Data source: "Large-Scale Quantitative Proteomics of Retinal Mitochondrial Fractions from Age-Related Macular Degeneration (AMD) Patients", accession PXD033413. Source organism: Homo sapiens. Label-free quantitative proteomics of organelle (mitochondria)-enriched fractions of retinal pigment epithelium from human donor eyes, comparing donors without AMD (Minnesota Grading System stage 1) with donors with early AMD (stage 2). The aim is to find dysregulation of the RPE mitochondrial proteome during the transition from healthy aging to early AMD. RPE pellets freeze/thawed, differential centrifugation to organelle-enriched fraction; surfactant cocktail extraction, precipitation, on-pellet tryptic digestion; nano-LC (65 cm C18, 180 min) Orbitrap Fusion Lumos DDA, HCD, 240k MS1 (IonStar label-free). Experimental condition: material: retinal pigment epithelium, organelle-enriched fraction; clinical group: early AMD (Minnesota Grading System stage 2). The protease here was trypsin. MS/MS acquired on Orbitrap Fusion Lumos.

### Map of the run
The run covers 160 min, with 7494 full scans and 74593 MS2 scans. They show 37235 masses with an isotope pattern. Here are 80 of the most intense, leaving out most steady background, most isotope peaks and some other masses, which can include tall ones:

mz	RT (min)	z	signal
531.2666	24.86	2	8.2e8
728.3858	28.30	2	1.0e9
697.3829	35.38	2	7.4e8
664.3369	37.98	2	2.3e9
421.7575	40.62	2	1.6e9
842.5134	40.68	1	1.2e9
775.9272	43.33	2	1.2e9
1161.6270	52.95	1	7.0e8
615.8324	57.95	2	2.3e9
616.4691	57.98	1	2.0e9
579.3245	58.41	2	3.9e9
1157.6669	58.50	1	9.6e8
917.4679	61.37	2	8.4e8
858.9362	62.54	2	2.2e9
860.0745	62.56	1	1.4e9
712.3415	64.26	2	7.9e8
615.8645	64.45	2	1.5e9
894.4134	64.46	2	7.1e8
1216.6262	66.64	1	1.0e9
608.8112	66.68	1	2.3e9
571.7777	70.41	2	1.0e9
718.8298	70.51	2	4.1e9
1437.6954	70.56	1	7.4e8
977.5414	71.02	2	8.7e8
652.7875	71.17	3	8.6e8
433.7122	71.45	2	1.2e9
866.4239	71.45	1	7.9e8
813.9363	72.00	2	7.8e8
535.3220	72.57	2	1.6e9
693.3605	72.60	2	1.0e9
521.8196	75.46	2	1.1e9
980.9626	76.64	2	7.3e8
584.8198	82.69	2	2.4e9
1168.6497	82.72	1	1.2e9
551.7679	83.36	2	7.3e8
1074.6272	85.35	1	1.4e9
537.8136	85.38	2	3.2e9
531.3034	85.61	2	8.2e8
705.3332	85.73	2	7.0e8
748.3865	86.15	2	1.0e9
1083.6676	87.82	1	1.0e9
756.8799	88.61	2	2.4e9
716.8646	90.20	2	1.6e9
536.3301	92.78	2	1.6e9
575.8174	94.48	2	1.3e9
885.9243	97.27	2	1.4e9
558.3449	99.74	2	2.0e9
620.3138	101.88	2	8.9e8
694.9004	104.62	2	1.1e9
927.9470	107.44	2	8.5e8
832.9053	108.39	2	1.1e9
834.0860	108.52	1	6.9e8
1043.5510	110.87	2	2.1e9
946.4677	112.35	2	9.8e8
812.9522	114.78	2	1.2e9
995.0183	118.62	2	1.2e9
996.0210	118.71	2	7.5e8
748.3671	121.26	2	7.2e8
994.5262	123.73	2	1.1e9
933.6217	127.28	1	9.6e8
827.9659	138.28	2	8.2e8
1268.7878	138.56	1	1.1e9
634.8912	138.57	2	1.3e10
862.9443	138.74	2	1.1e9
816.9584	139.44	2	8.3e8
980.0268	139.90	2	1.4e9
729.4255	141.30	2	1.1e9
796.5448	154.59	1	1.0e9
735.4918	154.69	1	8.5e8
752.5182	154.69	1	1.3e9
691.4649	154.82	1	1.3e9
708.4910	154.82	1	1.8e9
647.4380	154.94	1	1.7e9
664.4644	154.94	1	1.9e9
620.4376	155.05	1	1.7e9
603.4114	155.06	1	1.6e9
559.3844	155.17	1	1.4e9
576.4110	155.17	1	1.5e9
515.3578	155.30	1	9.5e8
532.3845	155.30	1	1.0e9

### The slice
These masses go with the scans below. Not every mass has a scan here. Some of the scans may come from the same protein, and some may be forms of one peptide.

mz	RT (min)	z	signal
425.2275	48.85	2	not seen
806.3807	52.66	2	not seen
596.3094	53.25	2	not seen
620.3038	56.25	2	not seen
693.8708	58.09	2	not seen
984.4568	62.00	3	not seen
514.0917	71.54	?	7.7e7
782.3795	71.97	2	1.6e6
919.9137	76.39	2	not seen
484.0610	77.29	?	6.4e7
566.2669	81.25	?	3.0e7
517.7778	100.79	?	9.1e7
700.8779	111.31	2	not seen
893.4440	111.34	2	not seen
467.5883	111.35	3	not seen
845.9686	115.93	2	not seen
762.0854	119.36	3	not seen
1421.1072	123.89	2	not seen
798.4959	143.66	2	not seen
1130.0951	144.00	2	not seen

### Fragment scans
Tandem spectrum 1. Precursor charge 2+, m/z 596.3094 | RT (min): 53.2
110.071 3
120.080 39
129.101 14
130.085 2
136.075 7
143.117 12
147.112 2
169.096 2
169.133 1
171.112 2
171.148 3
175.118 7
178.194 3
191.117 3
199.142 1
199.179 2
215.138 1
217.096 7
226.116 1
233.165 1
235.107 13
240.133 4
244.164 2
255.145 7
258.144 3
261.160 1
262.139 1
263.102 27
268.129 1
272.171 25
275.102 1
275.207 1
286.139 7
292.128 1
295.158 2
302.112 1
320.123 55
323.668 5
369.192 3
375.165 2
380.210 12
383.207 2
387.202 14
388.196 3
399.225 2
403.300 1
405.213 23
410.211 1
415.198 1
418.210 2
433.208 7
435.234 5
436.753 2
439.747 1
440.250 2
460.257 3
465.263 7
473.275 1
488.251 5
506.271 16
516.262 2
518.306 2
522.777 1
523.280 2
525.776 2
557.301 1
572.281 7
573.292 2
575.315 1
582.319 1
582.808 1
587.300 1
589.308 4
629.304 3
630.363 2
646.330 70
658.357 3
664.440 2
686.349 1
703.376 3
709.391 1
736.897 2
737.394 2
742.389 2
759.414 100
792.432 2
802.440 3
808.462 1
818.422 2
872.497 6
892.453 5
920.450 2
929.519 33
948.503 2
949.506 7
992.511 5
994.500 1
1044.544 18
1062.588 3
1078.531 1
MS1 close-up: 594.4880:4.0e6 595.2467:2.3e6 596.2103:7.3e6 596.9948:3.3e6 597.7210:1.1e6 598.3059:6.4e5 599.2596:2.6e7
Possible peptides: unidentified
A peptide near this m/z would explain some peaks: KLFVQDLATR, 2+, precursor 595.85. Ions: 175.118: y1, 575.315: y5, 703.376: y6, 802.440: y7, 949.506: y8, 1062.588: y9

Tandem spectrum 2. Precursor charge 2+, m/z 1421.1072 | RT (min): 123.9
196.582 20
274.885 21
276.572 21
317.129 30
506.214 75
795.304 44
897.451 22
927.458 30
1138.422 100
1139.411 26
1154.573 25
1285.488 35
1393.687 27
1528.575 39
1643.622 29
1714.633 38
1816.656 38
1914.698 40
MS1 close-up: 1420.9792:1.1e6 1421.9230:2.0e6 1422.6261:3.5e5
Possible peptides:
1. GVC[Carbamidomethyl]ISPEAIVTADGADFPMDSSN[Deamidated]GNC[Carbamidomethyl]R [very likely]
From: Secreted frizzled-related protein 3 (FRZB, Q92765)
Annotated peaks: 317.129: b3, 506.214: y4, 795.304: y7, 927.458: b9, 1138.422: y10, 1285.488: y11, 1528.575: y14, 1643.622: y15, 1714.633: y16

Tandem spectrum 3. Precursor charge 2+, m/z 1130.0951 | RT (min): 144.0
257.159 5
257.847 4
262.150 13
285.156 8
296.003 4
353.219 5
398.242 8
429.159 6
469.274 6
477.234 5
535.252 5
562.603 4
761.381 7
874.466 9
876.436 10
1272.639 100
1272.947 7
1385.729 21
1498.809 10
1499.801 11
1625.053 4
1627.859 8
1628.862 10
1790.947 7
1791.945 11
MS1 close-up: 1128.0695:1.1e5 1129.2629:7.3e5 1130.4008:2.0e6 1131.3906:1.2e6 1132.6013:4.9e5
Possible peptides:
1. AGGVLAYELLPALDEVLASDSR [very likely]
From: Alpha-N-acetylglucosaminidase (NAGLU, P54802)
Annotated peaks: 257.159: a4, 262.150: y2, 285.156: b4, 398.242: b5, 469.274: b6, 477.234: internal LAYE, 535.252: y5, 761.381: b8, 874.466: b9, 876.436: y8, 1272.639: y12, 1385.729: y13, 1498.809: y14, 1499.801: y14+i, 1627.859: y15, 1628.862: y15+i

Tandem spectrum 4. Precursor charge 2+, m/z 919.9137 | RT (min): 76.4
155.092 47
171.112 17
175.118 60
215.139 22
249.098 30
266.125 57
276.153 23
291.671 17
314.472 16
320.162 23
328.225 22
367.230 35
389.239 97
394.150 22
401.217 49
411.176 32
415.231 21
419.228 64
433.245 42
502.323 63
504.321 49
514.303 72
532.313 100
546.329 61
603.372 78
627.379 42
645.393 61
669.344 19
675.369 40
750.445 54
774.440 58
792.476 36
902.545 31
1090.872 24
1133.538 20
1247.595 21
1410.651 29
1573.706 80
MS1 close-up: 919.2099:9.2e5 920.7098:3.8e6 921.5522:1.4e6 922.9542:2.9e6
Possible peptides:
1. HQYYNQEWTLWDR [very likely]
From: Ubiquitin-like modifier-activating enzyme 1 (UBA1, P22314)
Annotated peaks: 175.118: y1, 249.098: b2-17, 266.125: b2, 401.217: internal WTL, 411.176: b3-18, 1133.538: y8, 1247.595: y9, 1410.651: y10, 1573.706: y11

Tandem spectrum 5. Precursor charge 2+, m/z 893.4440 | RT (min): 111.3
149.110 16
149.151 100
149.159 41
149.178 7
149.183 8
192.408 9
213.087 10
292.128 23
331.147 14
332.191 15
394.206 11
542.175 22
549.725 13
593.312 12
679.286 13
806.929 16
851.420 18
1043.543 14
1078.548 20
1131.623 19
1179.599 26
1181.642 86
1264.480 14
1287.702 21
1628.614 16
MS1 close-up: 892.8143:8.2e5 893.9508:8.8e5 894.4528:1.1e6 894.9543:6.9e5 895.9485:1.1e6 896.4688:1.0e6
Possible peptides:
1. YAGMALTNLTFGDVANK [very likely]
From: Adenomatous polyposis coli protein (APC, P25054)
Annotated peaks: 292.128: b3, 332.191: y3, 851.420: y8, 1078.548: y10, 1179.599: y11

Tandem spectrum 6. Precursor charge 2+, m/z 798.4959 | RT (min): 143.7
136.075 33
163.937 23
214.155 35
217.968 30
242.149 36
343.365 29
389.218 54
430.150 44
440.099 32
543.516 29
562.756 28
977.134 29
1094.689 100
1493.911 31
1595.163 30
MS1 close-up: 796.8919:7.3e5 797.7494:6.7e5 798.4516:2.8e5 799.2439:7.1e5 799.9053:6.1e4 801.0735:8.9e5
Possible peptides:
1. QIFIPILQGLALAAK [toss-up]
From: Ubiquitin conjugation factor E4 B (UBE4B, O95155), if the peptide is right
Annotated peaks: 214.155: a2, 242.149: b2, 389.218: b3, 1094.689: y11

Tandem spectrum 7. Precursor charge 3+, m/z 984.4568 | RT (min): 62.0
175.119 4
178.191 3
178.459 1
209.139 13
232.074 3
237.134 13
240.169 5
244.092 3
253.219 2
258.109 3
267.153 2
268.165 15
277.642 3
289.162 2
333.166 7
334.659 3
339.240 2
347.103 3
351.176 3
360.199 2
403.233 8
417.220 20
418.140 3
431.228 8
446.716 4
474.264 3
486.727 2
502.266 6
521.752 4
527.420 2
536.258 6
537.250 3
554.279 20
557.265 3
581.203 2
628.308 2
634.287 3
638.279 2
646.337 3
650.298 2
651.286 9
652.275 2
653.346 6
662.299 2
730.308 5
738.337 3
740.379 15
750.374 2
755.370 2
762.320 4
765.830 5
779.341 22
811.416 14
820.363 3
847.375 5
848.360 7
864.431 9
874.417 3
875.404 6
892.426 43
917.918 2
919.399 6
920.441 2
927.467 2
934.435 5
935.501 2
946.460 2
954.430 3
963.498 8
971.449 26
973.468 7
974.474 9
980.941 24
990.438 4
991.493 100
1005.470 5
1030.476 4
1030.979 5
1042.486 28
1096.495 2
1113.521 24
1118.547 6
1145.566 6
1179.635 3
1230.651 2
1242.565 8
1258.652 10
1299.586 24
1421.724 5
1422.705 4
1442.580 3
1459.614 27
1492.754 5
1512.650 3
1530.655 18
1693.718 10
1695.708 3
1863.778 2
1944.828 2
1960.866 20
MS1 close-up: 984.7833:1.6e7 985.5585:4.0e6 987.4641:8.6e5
Possible peptides:
1. HVNGQDQIVPGLYAC[Carbamidomethyl]GEAAC[Carbamidomethyl]ASVHGANR [near certain]
From: Succinate dehydrogenase [ubiquinone] flavoprotein subunit, mitochondrial (SDHA, P31040)
Annotated peaks: 175.119: y1, 209.139: a2, 232.074: internal AC[Carbamidomethyl], 237.134: b2, 244.092: internal QD, 258.109: internal GEA, 268.165: internal PGL, 277.642: y5^2, 289.162: y2, 333.166: b3-18, 347.103: internal C[Carbamidomethyl]GE, 351.176: b3, 360.199: y3, 417.220: y4, 418.140: internal AC[Carbamidomethyl]GE, 431.228: internal PGLY, 446.716: b8^2, 502.266: internal PGLYA, 536.258: b5, 537.250: y5-17, 554.279: y5, 557.265: y11^2, 650.298: y13^2, 651.286: b6, 653.346: y6, 662.299: internal PGLYAC[Carbamidomethyl], 730.308: y14^2, 740.379: y7, 762.320: b7-17, 765.830: y15^2, 779.341: b7, 811.416: y8, 864.431: a8, 874.417: b8-18, 875.404: b8-17, 892.426: b8, 954.430: y9-17, 963.498: a9, 971.449: y9, 974.474: b9-17, 980.941: y19^2, 991.493: b9, 1030.476: y20^2, 1030.979: y20^2+i, 1042.486: y10, 1096.495: y11-17, 1113.521: y11, 1145.566: b11, 1230.651: a12, 1242.565: y12, 1258.652: b12, 1299.586: y13, 1421.724: b13, 1442.580: y14-17, 1459.614: y14, 1492.754: b14, 1512.650: y15-18, 1530.655: y15, 1693.718: y16, 1960.866: y19

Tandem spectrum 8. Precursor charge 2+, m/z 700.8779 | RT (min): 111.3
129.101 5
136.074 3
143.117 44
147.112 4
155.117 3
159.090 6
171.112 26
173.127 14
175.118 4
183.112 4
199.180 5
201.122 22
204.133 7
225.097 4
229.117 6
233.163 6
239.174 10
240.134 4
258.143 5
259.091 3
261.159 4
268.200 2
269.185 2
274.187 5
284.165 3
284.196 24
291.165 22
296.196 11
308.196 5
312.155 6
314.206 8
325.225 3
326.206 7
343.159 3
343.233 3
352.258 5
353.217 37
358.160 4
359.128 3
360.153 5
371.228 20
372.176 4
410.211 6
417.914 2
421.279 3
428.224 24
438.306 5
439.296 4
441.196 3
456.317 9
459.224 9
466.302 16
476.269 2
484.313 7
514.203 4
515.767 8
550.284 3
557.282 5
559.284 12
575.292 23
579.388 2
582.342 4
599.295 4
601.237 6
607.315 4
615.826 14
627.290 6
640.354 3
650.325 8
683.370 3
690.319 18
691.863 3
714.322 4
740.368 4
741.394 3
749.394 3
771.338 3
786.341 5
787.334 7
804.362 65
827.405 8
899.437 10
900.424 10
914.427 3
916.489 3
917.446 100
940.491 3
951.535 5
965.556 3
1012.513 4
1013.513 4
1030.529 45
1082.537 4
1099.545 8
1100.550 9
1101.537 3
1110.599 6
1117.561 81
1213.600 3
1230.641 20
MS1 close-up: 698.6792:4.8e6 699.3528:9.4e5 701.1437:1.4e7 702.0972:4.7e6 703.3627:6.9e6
Possible peptides:
1. GLLSLLNDFHSGK [near certain]
From: Coiled-coil domain-containing protein 28A (CCDC28A, Q8IWP9)
Annotated peaks: 129.101: y1-18, 143.117: a2, 147.112: y1, 171.112: b2, 173.127: internal LS-28, 183.112: internal LS-18, 201.122: internal LS, 204.133: y2, 225.097: internal HS, 284.196: b3, 291.165: y3, 296.196: internal LLS-18, 314.206: internal LLS, 343.159: internal LND, 343.233: a4, 353.217: b4-18, 371.228: b4, 410.211: y4-18, 428.224: y4, 456.317: a5, 459.224: y8^2, 466.302: b5-18, 484.313: b5, 514.203: internal NDFH, 515.767: y9^2, 550.284: y10-18^2, 557.282: y5-18, 559.284: y10^2, 575.292: y5, 579.388: b6-18, 607.315: y11-17^2, 615.826: y11^2, 690.319: y6, 787.334: y7-17, 804.362: y7, 899.437: y8-18, 900.424: y8-17, 917.446: y8, 1012.513: y9-18, 1013.513: y9-18+i, 1030.529: y9, 1099.545: y10-18, 1100.550: y10-18+i, 1110.599: b10, 1117.561: y10, 1230.641: y11

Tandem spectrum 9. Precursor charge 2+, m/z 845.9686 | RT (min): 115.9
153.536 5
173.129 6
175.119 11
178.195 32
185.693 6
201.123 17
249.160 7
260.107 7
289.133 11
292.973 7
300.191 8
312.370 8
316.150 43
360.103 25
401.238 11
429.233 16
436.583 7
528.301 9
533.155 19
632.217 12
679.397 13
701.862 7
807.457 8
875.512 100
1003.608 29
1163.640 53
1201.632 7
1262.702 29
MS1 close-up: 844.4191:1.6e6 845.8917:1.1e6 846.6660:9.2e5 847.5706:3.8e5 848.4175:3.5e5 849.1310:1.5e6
Possible peptides:
1. SLDIVC[Carbamidomethyl]KPVPFFLR [near certain]
From: Large ribosomal subunit protein uL15m (MRPL15, Q9P015)
Annotated peaks: 173.129: a2, 175.119: y1, 201.123: b2, 260.107: internal VC[Carbamidomethyl], 289.133: internal C[Carbamidomethyl]K, 316.150: b3, 401.238: a4, 429.233: b4, 528.301: b5, 679.397: y5, 875.512: y7, 1003.608: y8, 1163.640: y9, 1262.702: y10

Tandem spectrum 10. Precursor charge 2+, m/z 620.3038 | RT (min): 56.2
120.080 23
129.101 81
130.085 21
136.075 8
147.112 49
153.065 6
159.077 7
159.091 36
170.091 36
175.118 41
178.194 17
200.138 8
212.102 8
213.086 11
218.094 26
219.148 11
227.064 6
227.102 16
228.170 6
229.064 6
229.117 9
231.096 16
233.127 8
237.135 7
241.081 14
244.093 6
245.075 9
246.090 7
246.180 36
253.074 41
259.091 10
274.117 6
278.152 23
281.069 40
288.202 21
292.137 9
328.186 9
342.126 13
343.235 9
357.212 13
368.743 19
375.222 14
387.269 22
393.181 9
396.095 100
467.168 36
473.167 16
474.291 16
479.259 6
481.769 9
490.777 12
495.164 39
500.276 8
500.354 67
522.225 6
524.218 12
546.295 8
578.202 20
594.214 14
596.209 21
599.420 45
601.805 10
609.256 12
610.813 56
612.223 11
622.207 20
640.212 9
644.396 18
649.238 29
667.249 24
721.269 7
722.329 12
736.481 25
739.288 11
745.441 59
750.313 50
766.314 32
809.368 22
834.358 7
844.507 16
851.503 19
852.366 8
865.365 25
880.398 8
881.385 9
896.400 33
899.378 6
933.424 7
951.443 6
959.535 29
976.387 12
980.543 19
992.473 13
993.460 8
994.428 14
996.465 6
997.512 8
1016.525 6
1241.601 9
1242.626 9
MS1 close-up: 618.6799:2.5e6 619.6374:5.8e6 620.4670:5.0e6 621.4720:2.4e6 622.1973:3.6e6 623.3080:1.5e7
Possible peptides:
1. C[Pyro-carbamidomethyl]HDVTAVVEVK [likely]
From: Secreted frizzled-related protein 3 (FRZB, Q92765), if the peptide is right
Annotated peaks: 129.101: y1-18, 130.085: y1-17, 147.112: y1, 228.170: y2-18, 246.180: y2, 253.074: a2, 281.069: b2, 328.186: internal VVE, 357.212: y3-18, 375.222: y3, 396.095: b3, 467.168: a4, 474.291: y4, 495.164: b4, 578.202: b5-18, 596.209: b5, 644.396: y6, 649.238: b6-18, 667.249: b6, 745.441: y7, 766.314: b7, 844.507: y8, 959.535: y9, 994.428: b9

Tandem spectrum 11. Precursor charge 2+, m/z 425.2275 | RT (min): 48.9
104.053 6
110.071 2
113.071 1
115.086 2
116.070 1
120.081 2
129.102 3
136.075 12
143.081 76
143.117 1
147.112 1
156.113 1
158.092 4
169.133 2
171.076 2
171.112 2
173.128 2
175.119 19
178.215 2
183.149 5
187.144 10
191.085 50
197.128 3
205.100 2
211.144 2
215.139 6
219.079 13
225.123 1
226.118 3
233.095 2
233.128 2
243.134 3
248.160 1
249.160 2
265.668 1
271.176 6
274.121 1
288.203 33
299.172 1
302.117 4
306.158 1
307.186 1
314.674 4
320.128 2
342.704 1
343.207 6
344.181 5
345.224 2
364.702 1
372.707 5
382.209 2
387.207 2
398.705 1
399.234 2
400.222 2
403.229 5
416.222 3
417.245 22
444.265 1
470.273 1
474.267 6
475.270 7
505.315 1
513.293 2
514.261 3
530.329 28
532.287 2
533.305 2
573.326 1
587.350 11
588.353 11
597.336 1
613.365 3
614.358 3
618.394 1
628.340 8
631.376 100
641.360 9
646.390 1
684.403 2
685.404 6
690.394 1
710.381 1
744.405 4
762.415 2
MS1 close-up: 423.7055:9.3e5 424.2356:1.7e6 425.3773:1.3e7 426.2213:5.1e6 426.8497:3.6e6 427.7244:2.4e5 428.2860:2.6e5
Possible peptides:
1. SMTLEIR [near certain]
From: Succinate dehydrogenase [ubiquinone] flavoprotein subunit, mitochondrial (SDHA, P31040)
Annotated peaks: 104.053: M immonium, 158.092: y1-17, 175.119: y1, 187.144: internal TL-28, 191.085: a2, 197.128: internal TL-18, 205.100: internal MT-28, 215.139: internal TL, 219.079: b2, 225.123: internal LE-18, 233.095: internal MT, 243.134: internal LE, 265.668: y4^2, 271.176: y2-17, 288.203: y2, 302.117: b3-18, 307.186: y5-18^2, 320.128: b3, 344.181: internal TLE, 372.707: y6-18^2, 399.234: y3-18, 400.222: y3-17, 416.222: precursor-18^2, 417.245: y3, 530.329: y4, 613.365: y5-18, 631.376: y5, 744.405: y6-18, 762.415: y6

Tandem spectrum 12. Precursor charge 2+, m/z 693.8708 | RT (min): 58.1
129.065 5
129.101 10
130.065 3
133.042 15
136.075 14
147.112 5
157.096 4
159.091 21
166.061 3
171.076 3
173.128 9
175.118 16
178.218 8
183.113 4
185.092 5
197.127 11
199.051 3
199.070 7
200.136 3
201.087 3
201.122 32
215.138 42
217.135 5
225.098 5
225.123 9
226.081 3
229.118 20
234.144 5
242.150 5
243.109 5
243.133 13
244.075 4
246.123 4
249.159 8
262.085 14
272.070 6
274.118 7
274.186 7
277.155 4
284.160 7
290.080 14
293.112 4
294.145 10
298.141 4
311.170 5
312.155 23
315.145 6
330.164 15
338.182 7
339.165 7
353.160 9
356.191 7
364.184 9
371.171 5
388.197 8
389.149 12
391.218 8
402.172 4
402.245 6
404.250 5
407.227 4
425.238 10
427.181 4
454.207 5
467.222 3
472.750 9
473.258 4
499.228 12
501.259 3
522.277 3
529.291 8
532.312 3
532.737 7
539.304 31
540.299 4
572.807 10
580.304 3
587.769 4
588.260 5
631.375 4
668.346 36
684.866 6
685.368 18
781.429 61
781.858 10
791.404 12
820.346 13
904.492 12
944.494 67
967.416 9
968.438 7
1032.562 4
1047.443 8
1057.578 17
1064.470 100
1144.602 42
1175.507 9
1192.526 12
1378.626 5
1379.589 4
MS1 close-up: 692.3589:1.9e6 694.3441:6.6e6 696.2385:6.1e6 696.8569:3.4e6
Possible peptides:
1. ELSLYLEHQVR [near certain]
From: Phospholipase ABHD3 (ABHD3, Q8WU67)
Annotated peaks: 136.075: Y immonium, 173.128: internal LS-28, 175.118: y1, 183.113: internal LS-18, 201.122: internal LS, 215.138: a2, 225.123: b2-18, 243.133: b2, 249.159: internal LY-28, 274.186: y2, 277.155: internal LY, 312.155: b3-18, 330.164: b3, 364.184: internal SLY, 391.218: y6^2, 402.245: y3, 425.238: b4-18, 472.750: y7^2, 522.277: y4-17, 529.291: y8^2, 539.304: y4, 572.807: y9^2, 668.346: y5, 684.866: precursor-18^2, 781.429: y6, 944.494: y7, 1057.578: y8, 1144.602: y9
Likely interfering peptide: VEC[Carbamidomethyl]EPSWQPFQGHC[Carbamidomethyl]YR, 3+, precursor 693.96. Ions: 229.118: b2, 338.182: y2, 389.149: b3, 820.346: y6, 967.416: y7, 1064.470: y8, 1192.526: y9

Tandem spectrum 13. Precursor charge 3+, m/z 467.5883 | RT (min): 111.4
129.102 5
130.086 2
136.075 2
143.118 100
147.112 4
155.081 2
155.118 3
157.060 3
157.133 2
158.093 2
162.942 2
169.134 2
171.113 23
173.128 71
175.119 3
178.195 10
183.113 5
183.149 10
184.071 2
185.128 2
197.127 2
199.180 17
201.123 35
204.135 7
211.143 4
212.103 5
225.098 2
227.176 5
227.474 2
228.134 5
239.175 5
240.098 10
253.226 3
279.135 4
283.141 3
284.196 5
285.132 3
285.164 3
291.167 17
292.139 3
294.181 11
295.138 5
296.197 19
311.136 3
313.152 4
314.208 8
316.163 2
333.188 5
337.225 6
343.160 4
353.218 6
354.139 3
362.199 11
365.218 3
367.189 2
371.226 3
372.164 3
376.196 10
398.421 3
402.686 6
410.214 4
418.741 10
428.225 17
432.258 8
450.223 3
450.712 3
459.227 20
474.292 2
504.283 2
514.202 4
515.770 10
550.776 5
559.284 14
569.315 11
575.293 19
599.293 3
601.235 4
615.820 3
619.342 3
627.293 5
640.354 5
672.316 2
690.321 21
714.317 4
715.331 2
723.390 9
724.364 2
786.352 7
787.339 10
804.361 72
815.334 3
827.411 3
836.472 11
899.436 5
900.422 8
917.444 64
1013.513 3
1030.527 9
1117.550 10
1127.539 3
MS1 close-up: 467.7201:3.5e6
The same neutral mass as scan 8, in a different charge state and at about the same time. The peaks in common include that scan's y7, y8, y8^2, y9, y9^2, y10, y10^2 and y11^2.
Possible peptides:
1. GLLSLLNDFHSGK [near certain]
From: Coiled-coil domain-containing protein 28A (CCDC28A, Q8IWP9)
Annotated peaks: 129.102: y1-18, 130.086: y1-17, 143.118: a2, 147.112: y1, 171.113: b2, 173.128: internal LS-28, 183.113: internal LS-18, 199.180: internal LL-28, 201.123: internal LS, 204.135: y2, 225.098: internal HS, 227.176: internal LL, 228.134: internal LN, 284.196: b3, 285.132: internal FH, 291.167: y3, 296.197: internal LLS-18, 314.208: internal LLS, 343.160: internal LND, 353.218: b4-18, 371.226: b4, 372.164: internal FHS, 402.686: y7^2, 410.214: y4-18, 428.225: y4, 450.223: y8-18^2, 450.712: y8-17^2, 459.227: y8^2, 514.202: internal NDFH, 515.770: y9^2, 550.776: y10-17^2, 559.284: y10^2, 575.293: y5, 615.820: y11^2, 672.316: y6-18, 690.321: y6, 786.352: y7-18, 787.339: y7-17, 804.361: y7, 899.436: y8-18, 900.422: y8-17, 917.444: y8, 1013.513: y9-17, 1030.527: y9, 1117.550: y10

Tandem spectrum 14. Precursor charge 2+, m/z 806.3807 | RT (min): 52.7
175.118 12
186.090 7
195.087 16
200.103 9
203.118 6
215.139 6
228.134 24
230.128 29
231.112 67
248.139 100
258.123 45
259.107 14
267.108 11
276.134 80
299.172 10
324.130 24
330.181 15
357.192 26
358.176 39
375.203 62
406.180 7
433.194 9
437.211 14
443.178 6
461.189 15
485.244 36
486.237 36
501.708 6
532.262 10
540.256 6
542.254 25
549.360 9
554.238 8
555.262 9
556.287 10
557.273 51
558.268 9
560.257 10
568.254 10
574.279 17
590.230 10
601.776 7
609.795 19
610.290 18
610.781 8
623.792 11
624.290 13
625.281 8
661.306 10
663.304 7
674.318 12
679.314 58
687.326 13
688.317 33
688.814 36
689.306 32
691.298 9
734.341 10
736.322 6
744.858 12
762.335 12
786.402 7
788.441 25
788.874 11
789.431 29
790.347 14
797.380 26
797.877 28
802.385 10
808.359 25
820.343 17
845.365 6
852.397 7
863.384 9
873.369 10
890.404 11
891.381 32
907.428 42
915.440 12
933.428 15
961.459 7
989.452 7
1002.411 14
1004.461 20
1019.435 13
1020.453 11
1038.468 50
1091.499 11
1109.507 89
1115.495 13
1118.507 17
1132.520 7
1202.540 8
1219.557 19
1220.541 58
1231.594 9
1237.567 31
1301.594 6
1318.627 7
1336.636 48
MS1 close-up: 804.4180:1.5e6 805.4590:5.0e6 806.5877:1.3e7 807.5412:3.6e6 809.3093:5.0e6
Possible peptides:
1. QFVQAMVEHGHELS [near certain]
From: Phospholipase ABHD3 (ABHD3, Q8WU67)
Annotated peaks: 195.087: internal HG, 200.103: internal QA, 228.134: internal VQ, 248.139: a2, 258.123: b2-18, 259.107: b2-17, 267.108: internal EH, 276.134: b2, 299.172: internal VQA, 324.130: internal EHG, 357.192: b3-18, 358.176: b3-17, 375.203: b3, 461.189: internal EHGH, 486.237: b4-17, 542.254: y5, 555.262: y10^2, 556.287: b5-18, 557.273: b5-17, 610.290: y11-18^2, 610.781: y11-17^2, 623.792: b11-18^2, 624.290: b11-17^2, 661.306: y6-18, 679.314: y6, 687.326: b6-18, 688.317: b6-17, 688.814: b12-17^2, 744.858: b13-18^2, 786.402: b7-18, 790.347: y7-18, 797.380: precursor-18^2, 797.877: precursor-17^2, 808.359: y7, 907.428: y8, 915.440: b8-18, 1020.453: y9-18, 1038.468: y9, 1091.499: y10-18, 1109.507: y10, 1219.557: y11-18, 1220.541: y11-17, 1237.567: y11, 1318.627: y12-18, 1336.636: y12

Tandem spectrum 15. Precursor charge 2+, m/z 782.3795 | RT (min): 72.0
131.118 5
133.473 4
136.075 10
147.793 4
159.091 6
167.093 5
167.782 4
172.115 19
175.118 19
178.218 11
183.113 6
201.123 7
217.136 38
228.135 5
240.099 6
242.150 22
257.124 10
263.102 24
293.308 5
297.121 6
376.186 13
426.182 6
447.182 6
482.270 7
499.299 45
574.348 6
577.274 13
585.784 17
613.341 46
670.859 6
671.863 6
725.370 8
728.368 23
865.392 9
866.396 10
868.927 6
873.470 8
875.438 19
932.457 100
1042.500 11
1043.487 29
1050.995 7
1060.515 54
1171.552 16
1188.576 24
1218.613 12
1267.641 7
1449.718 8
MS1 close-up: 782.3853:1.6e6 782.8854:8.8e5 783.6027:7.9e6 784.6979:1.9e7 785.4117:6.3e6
Possible peptides:
1. FDIQQGFDNPQVR [near certain]
From: Sterol-4-alpha-carboxylate 3-dehydrogenase, decarboxylating (NSDHL, Q15738)
Annotated peaks: 175.118: y1, 228.135: internal QV, 242.150: internal IQ, 257.124: internal QQ, 263.102: b2, 376.186: b3, 482.270: y4-17, 499.299: y4, 585.784: y10-18^2, 613.341: y5, 728.368: y6, 875.438: y7, 932.457: y8, 1042.500: y9-18, 1043.487: y9-17, 1060.515: y9, 1171.552: y10-17, 1188.576: y10

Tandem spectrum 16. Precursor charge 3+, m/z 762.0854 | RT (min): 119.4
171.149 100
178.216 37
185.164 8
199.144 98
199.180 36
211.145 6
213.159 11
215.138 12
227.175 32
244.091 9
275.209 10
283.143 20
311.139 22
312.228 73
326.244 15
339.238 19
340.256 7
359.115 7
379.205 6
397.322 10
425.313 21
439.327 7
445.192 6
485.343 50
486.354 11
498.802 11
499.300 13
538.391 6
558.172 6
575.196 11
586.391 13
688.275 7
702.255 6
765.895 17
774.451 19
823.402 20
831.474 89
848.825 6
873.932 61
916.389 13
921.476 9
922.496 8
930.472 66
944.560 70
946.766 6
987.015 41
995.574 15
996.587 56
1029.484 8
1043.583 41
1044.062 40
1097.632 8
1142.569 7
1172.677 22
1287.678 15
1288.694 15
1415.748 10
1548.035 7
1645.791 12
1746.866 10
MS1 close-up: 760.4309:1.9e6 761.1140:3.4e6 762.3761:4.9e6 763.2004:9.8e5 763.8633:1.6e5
Possible peptides:
1. VVLLLTDDQDEVLGGMTPLKK [near certain]
From: N-acetylglucosamine-6-sulfatase (GNS, P15586)
Annotated peaks: 171.149: a2, 185.164: internal VL-28, 199.144: b2, 199.180: internal LL-28, 211.145: internal PL, 213.159: internal VL, 215.138: internal LT, 227.175: internal LL, 244.091: internal DQ, 275.209: y2, 312.228: b3, 326.244: internal VLL, 339.238: internal PLK, 340.256: internal LLL, 425.313: b4, 439.327: internal VLLL, 445.192: internal LTDD, 485.343: y4, 538.391: b5, 586.391: y5, 765.895: y14^2, 774.451: y7, 823.402: y15^2, 831.474: y8, 873.932: y16^2, 921.476: y17-18^2, 930.472: y17^2, 944.560: y9, 987.015: y18^2, 1172.677: y11, 1287.678: y12, 1415.748: y13, 1645.791: y15, 1746.866: y16

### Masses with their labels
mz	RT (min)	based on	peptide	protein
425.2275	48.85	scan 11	SMTLEIR	SDHA
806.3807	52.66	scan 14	QFVQAMVEHGHELS	ABHD3
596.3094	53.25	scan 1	unassigned	-
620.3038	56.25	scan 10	C[Pyro-carbamidomethyl]HDVTAVVEVK (uncertain)	FRZB, if the peptide is right
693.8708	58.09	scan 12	ELSLYLEHQVR	ABHD3
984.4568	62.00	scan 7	HVNGQDQIVPGLYAC[Carbamidomethyl]GEAAC[Carbamidomethyl]ASVHGANR	SDHA
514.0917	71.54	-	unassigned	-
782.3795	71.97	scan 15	FDIQQGFDNPQVR	NSDHL
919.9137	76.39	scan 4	HQYYNQEWTLWDR	UBA1
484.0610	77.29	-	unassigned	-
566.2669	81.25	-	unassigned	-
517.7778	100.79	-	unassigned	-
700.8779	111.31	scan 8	GLLSLLNDFHSGK	CCDC28A
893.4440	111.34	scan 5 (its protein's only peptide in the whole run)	YAGMALTNLTFGDVANK	APC (rests on one peptide)
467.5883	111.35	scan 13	GLLSLLNDFHSGK	CCDC28A
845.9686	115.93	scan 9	SLDIVC[Carbamidomethyl]KPVPFFLR	MRPL15
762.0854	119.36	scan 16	VVLLLTDDQDEVLGGMTPLKK	GNS
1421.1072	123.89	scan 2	GVC[Carbamidomethyl]ISPEAIVTADGADFPMDSSN[Deamidated]GNC[Carbamidomethyl]R	FRZB
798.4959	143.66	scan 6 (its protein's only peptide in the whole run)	QIFIPILQGLALAAK (uncertain)	UBE4B, if the peptide is right (rests on one peptide)
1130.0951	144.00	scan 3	AGGVLAYELLPALDEVLASDSR	NAGLU

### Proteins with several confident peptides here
- Scans 7 and 11: 2 peptides of Succinate dehydrogenase [ubiquinone] flavoprotein subunit, mitochondrial (SDHA, P31040). These scans cover residues 346-352 and 424-451 of its 664 residues.
- Scans 12 and 14: 2 peptides of Phospholipase ABHD3 (ABHD3, Q8WU67). These scans cover residues 14-24 and 396-409 of its 409 residues.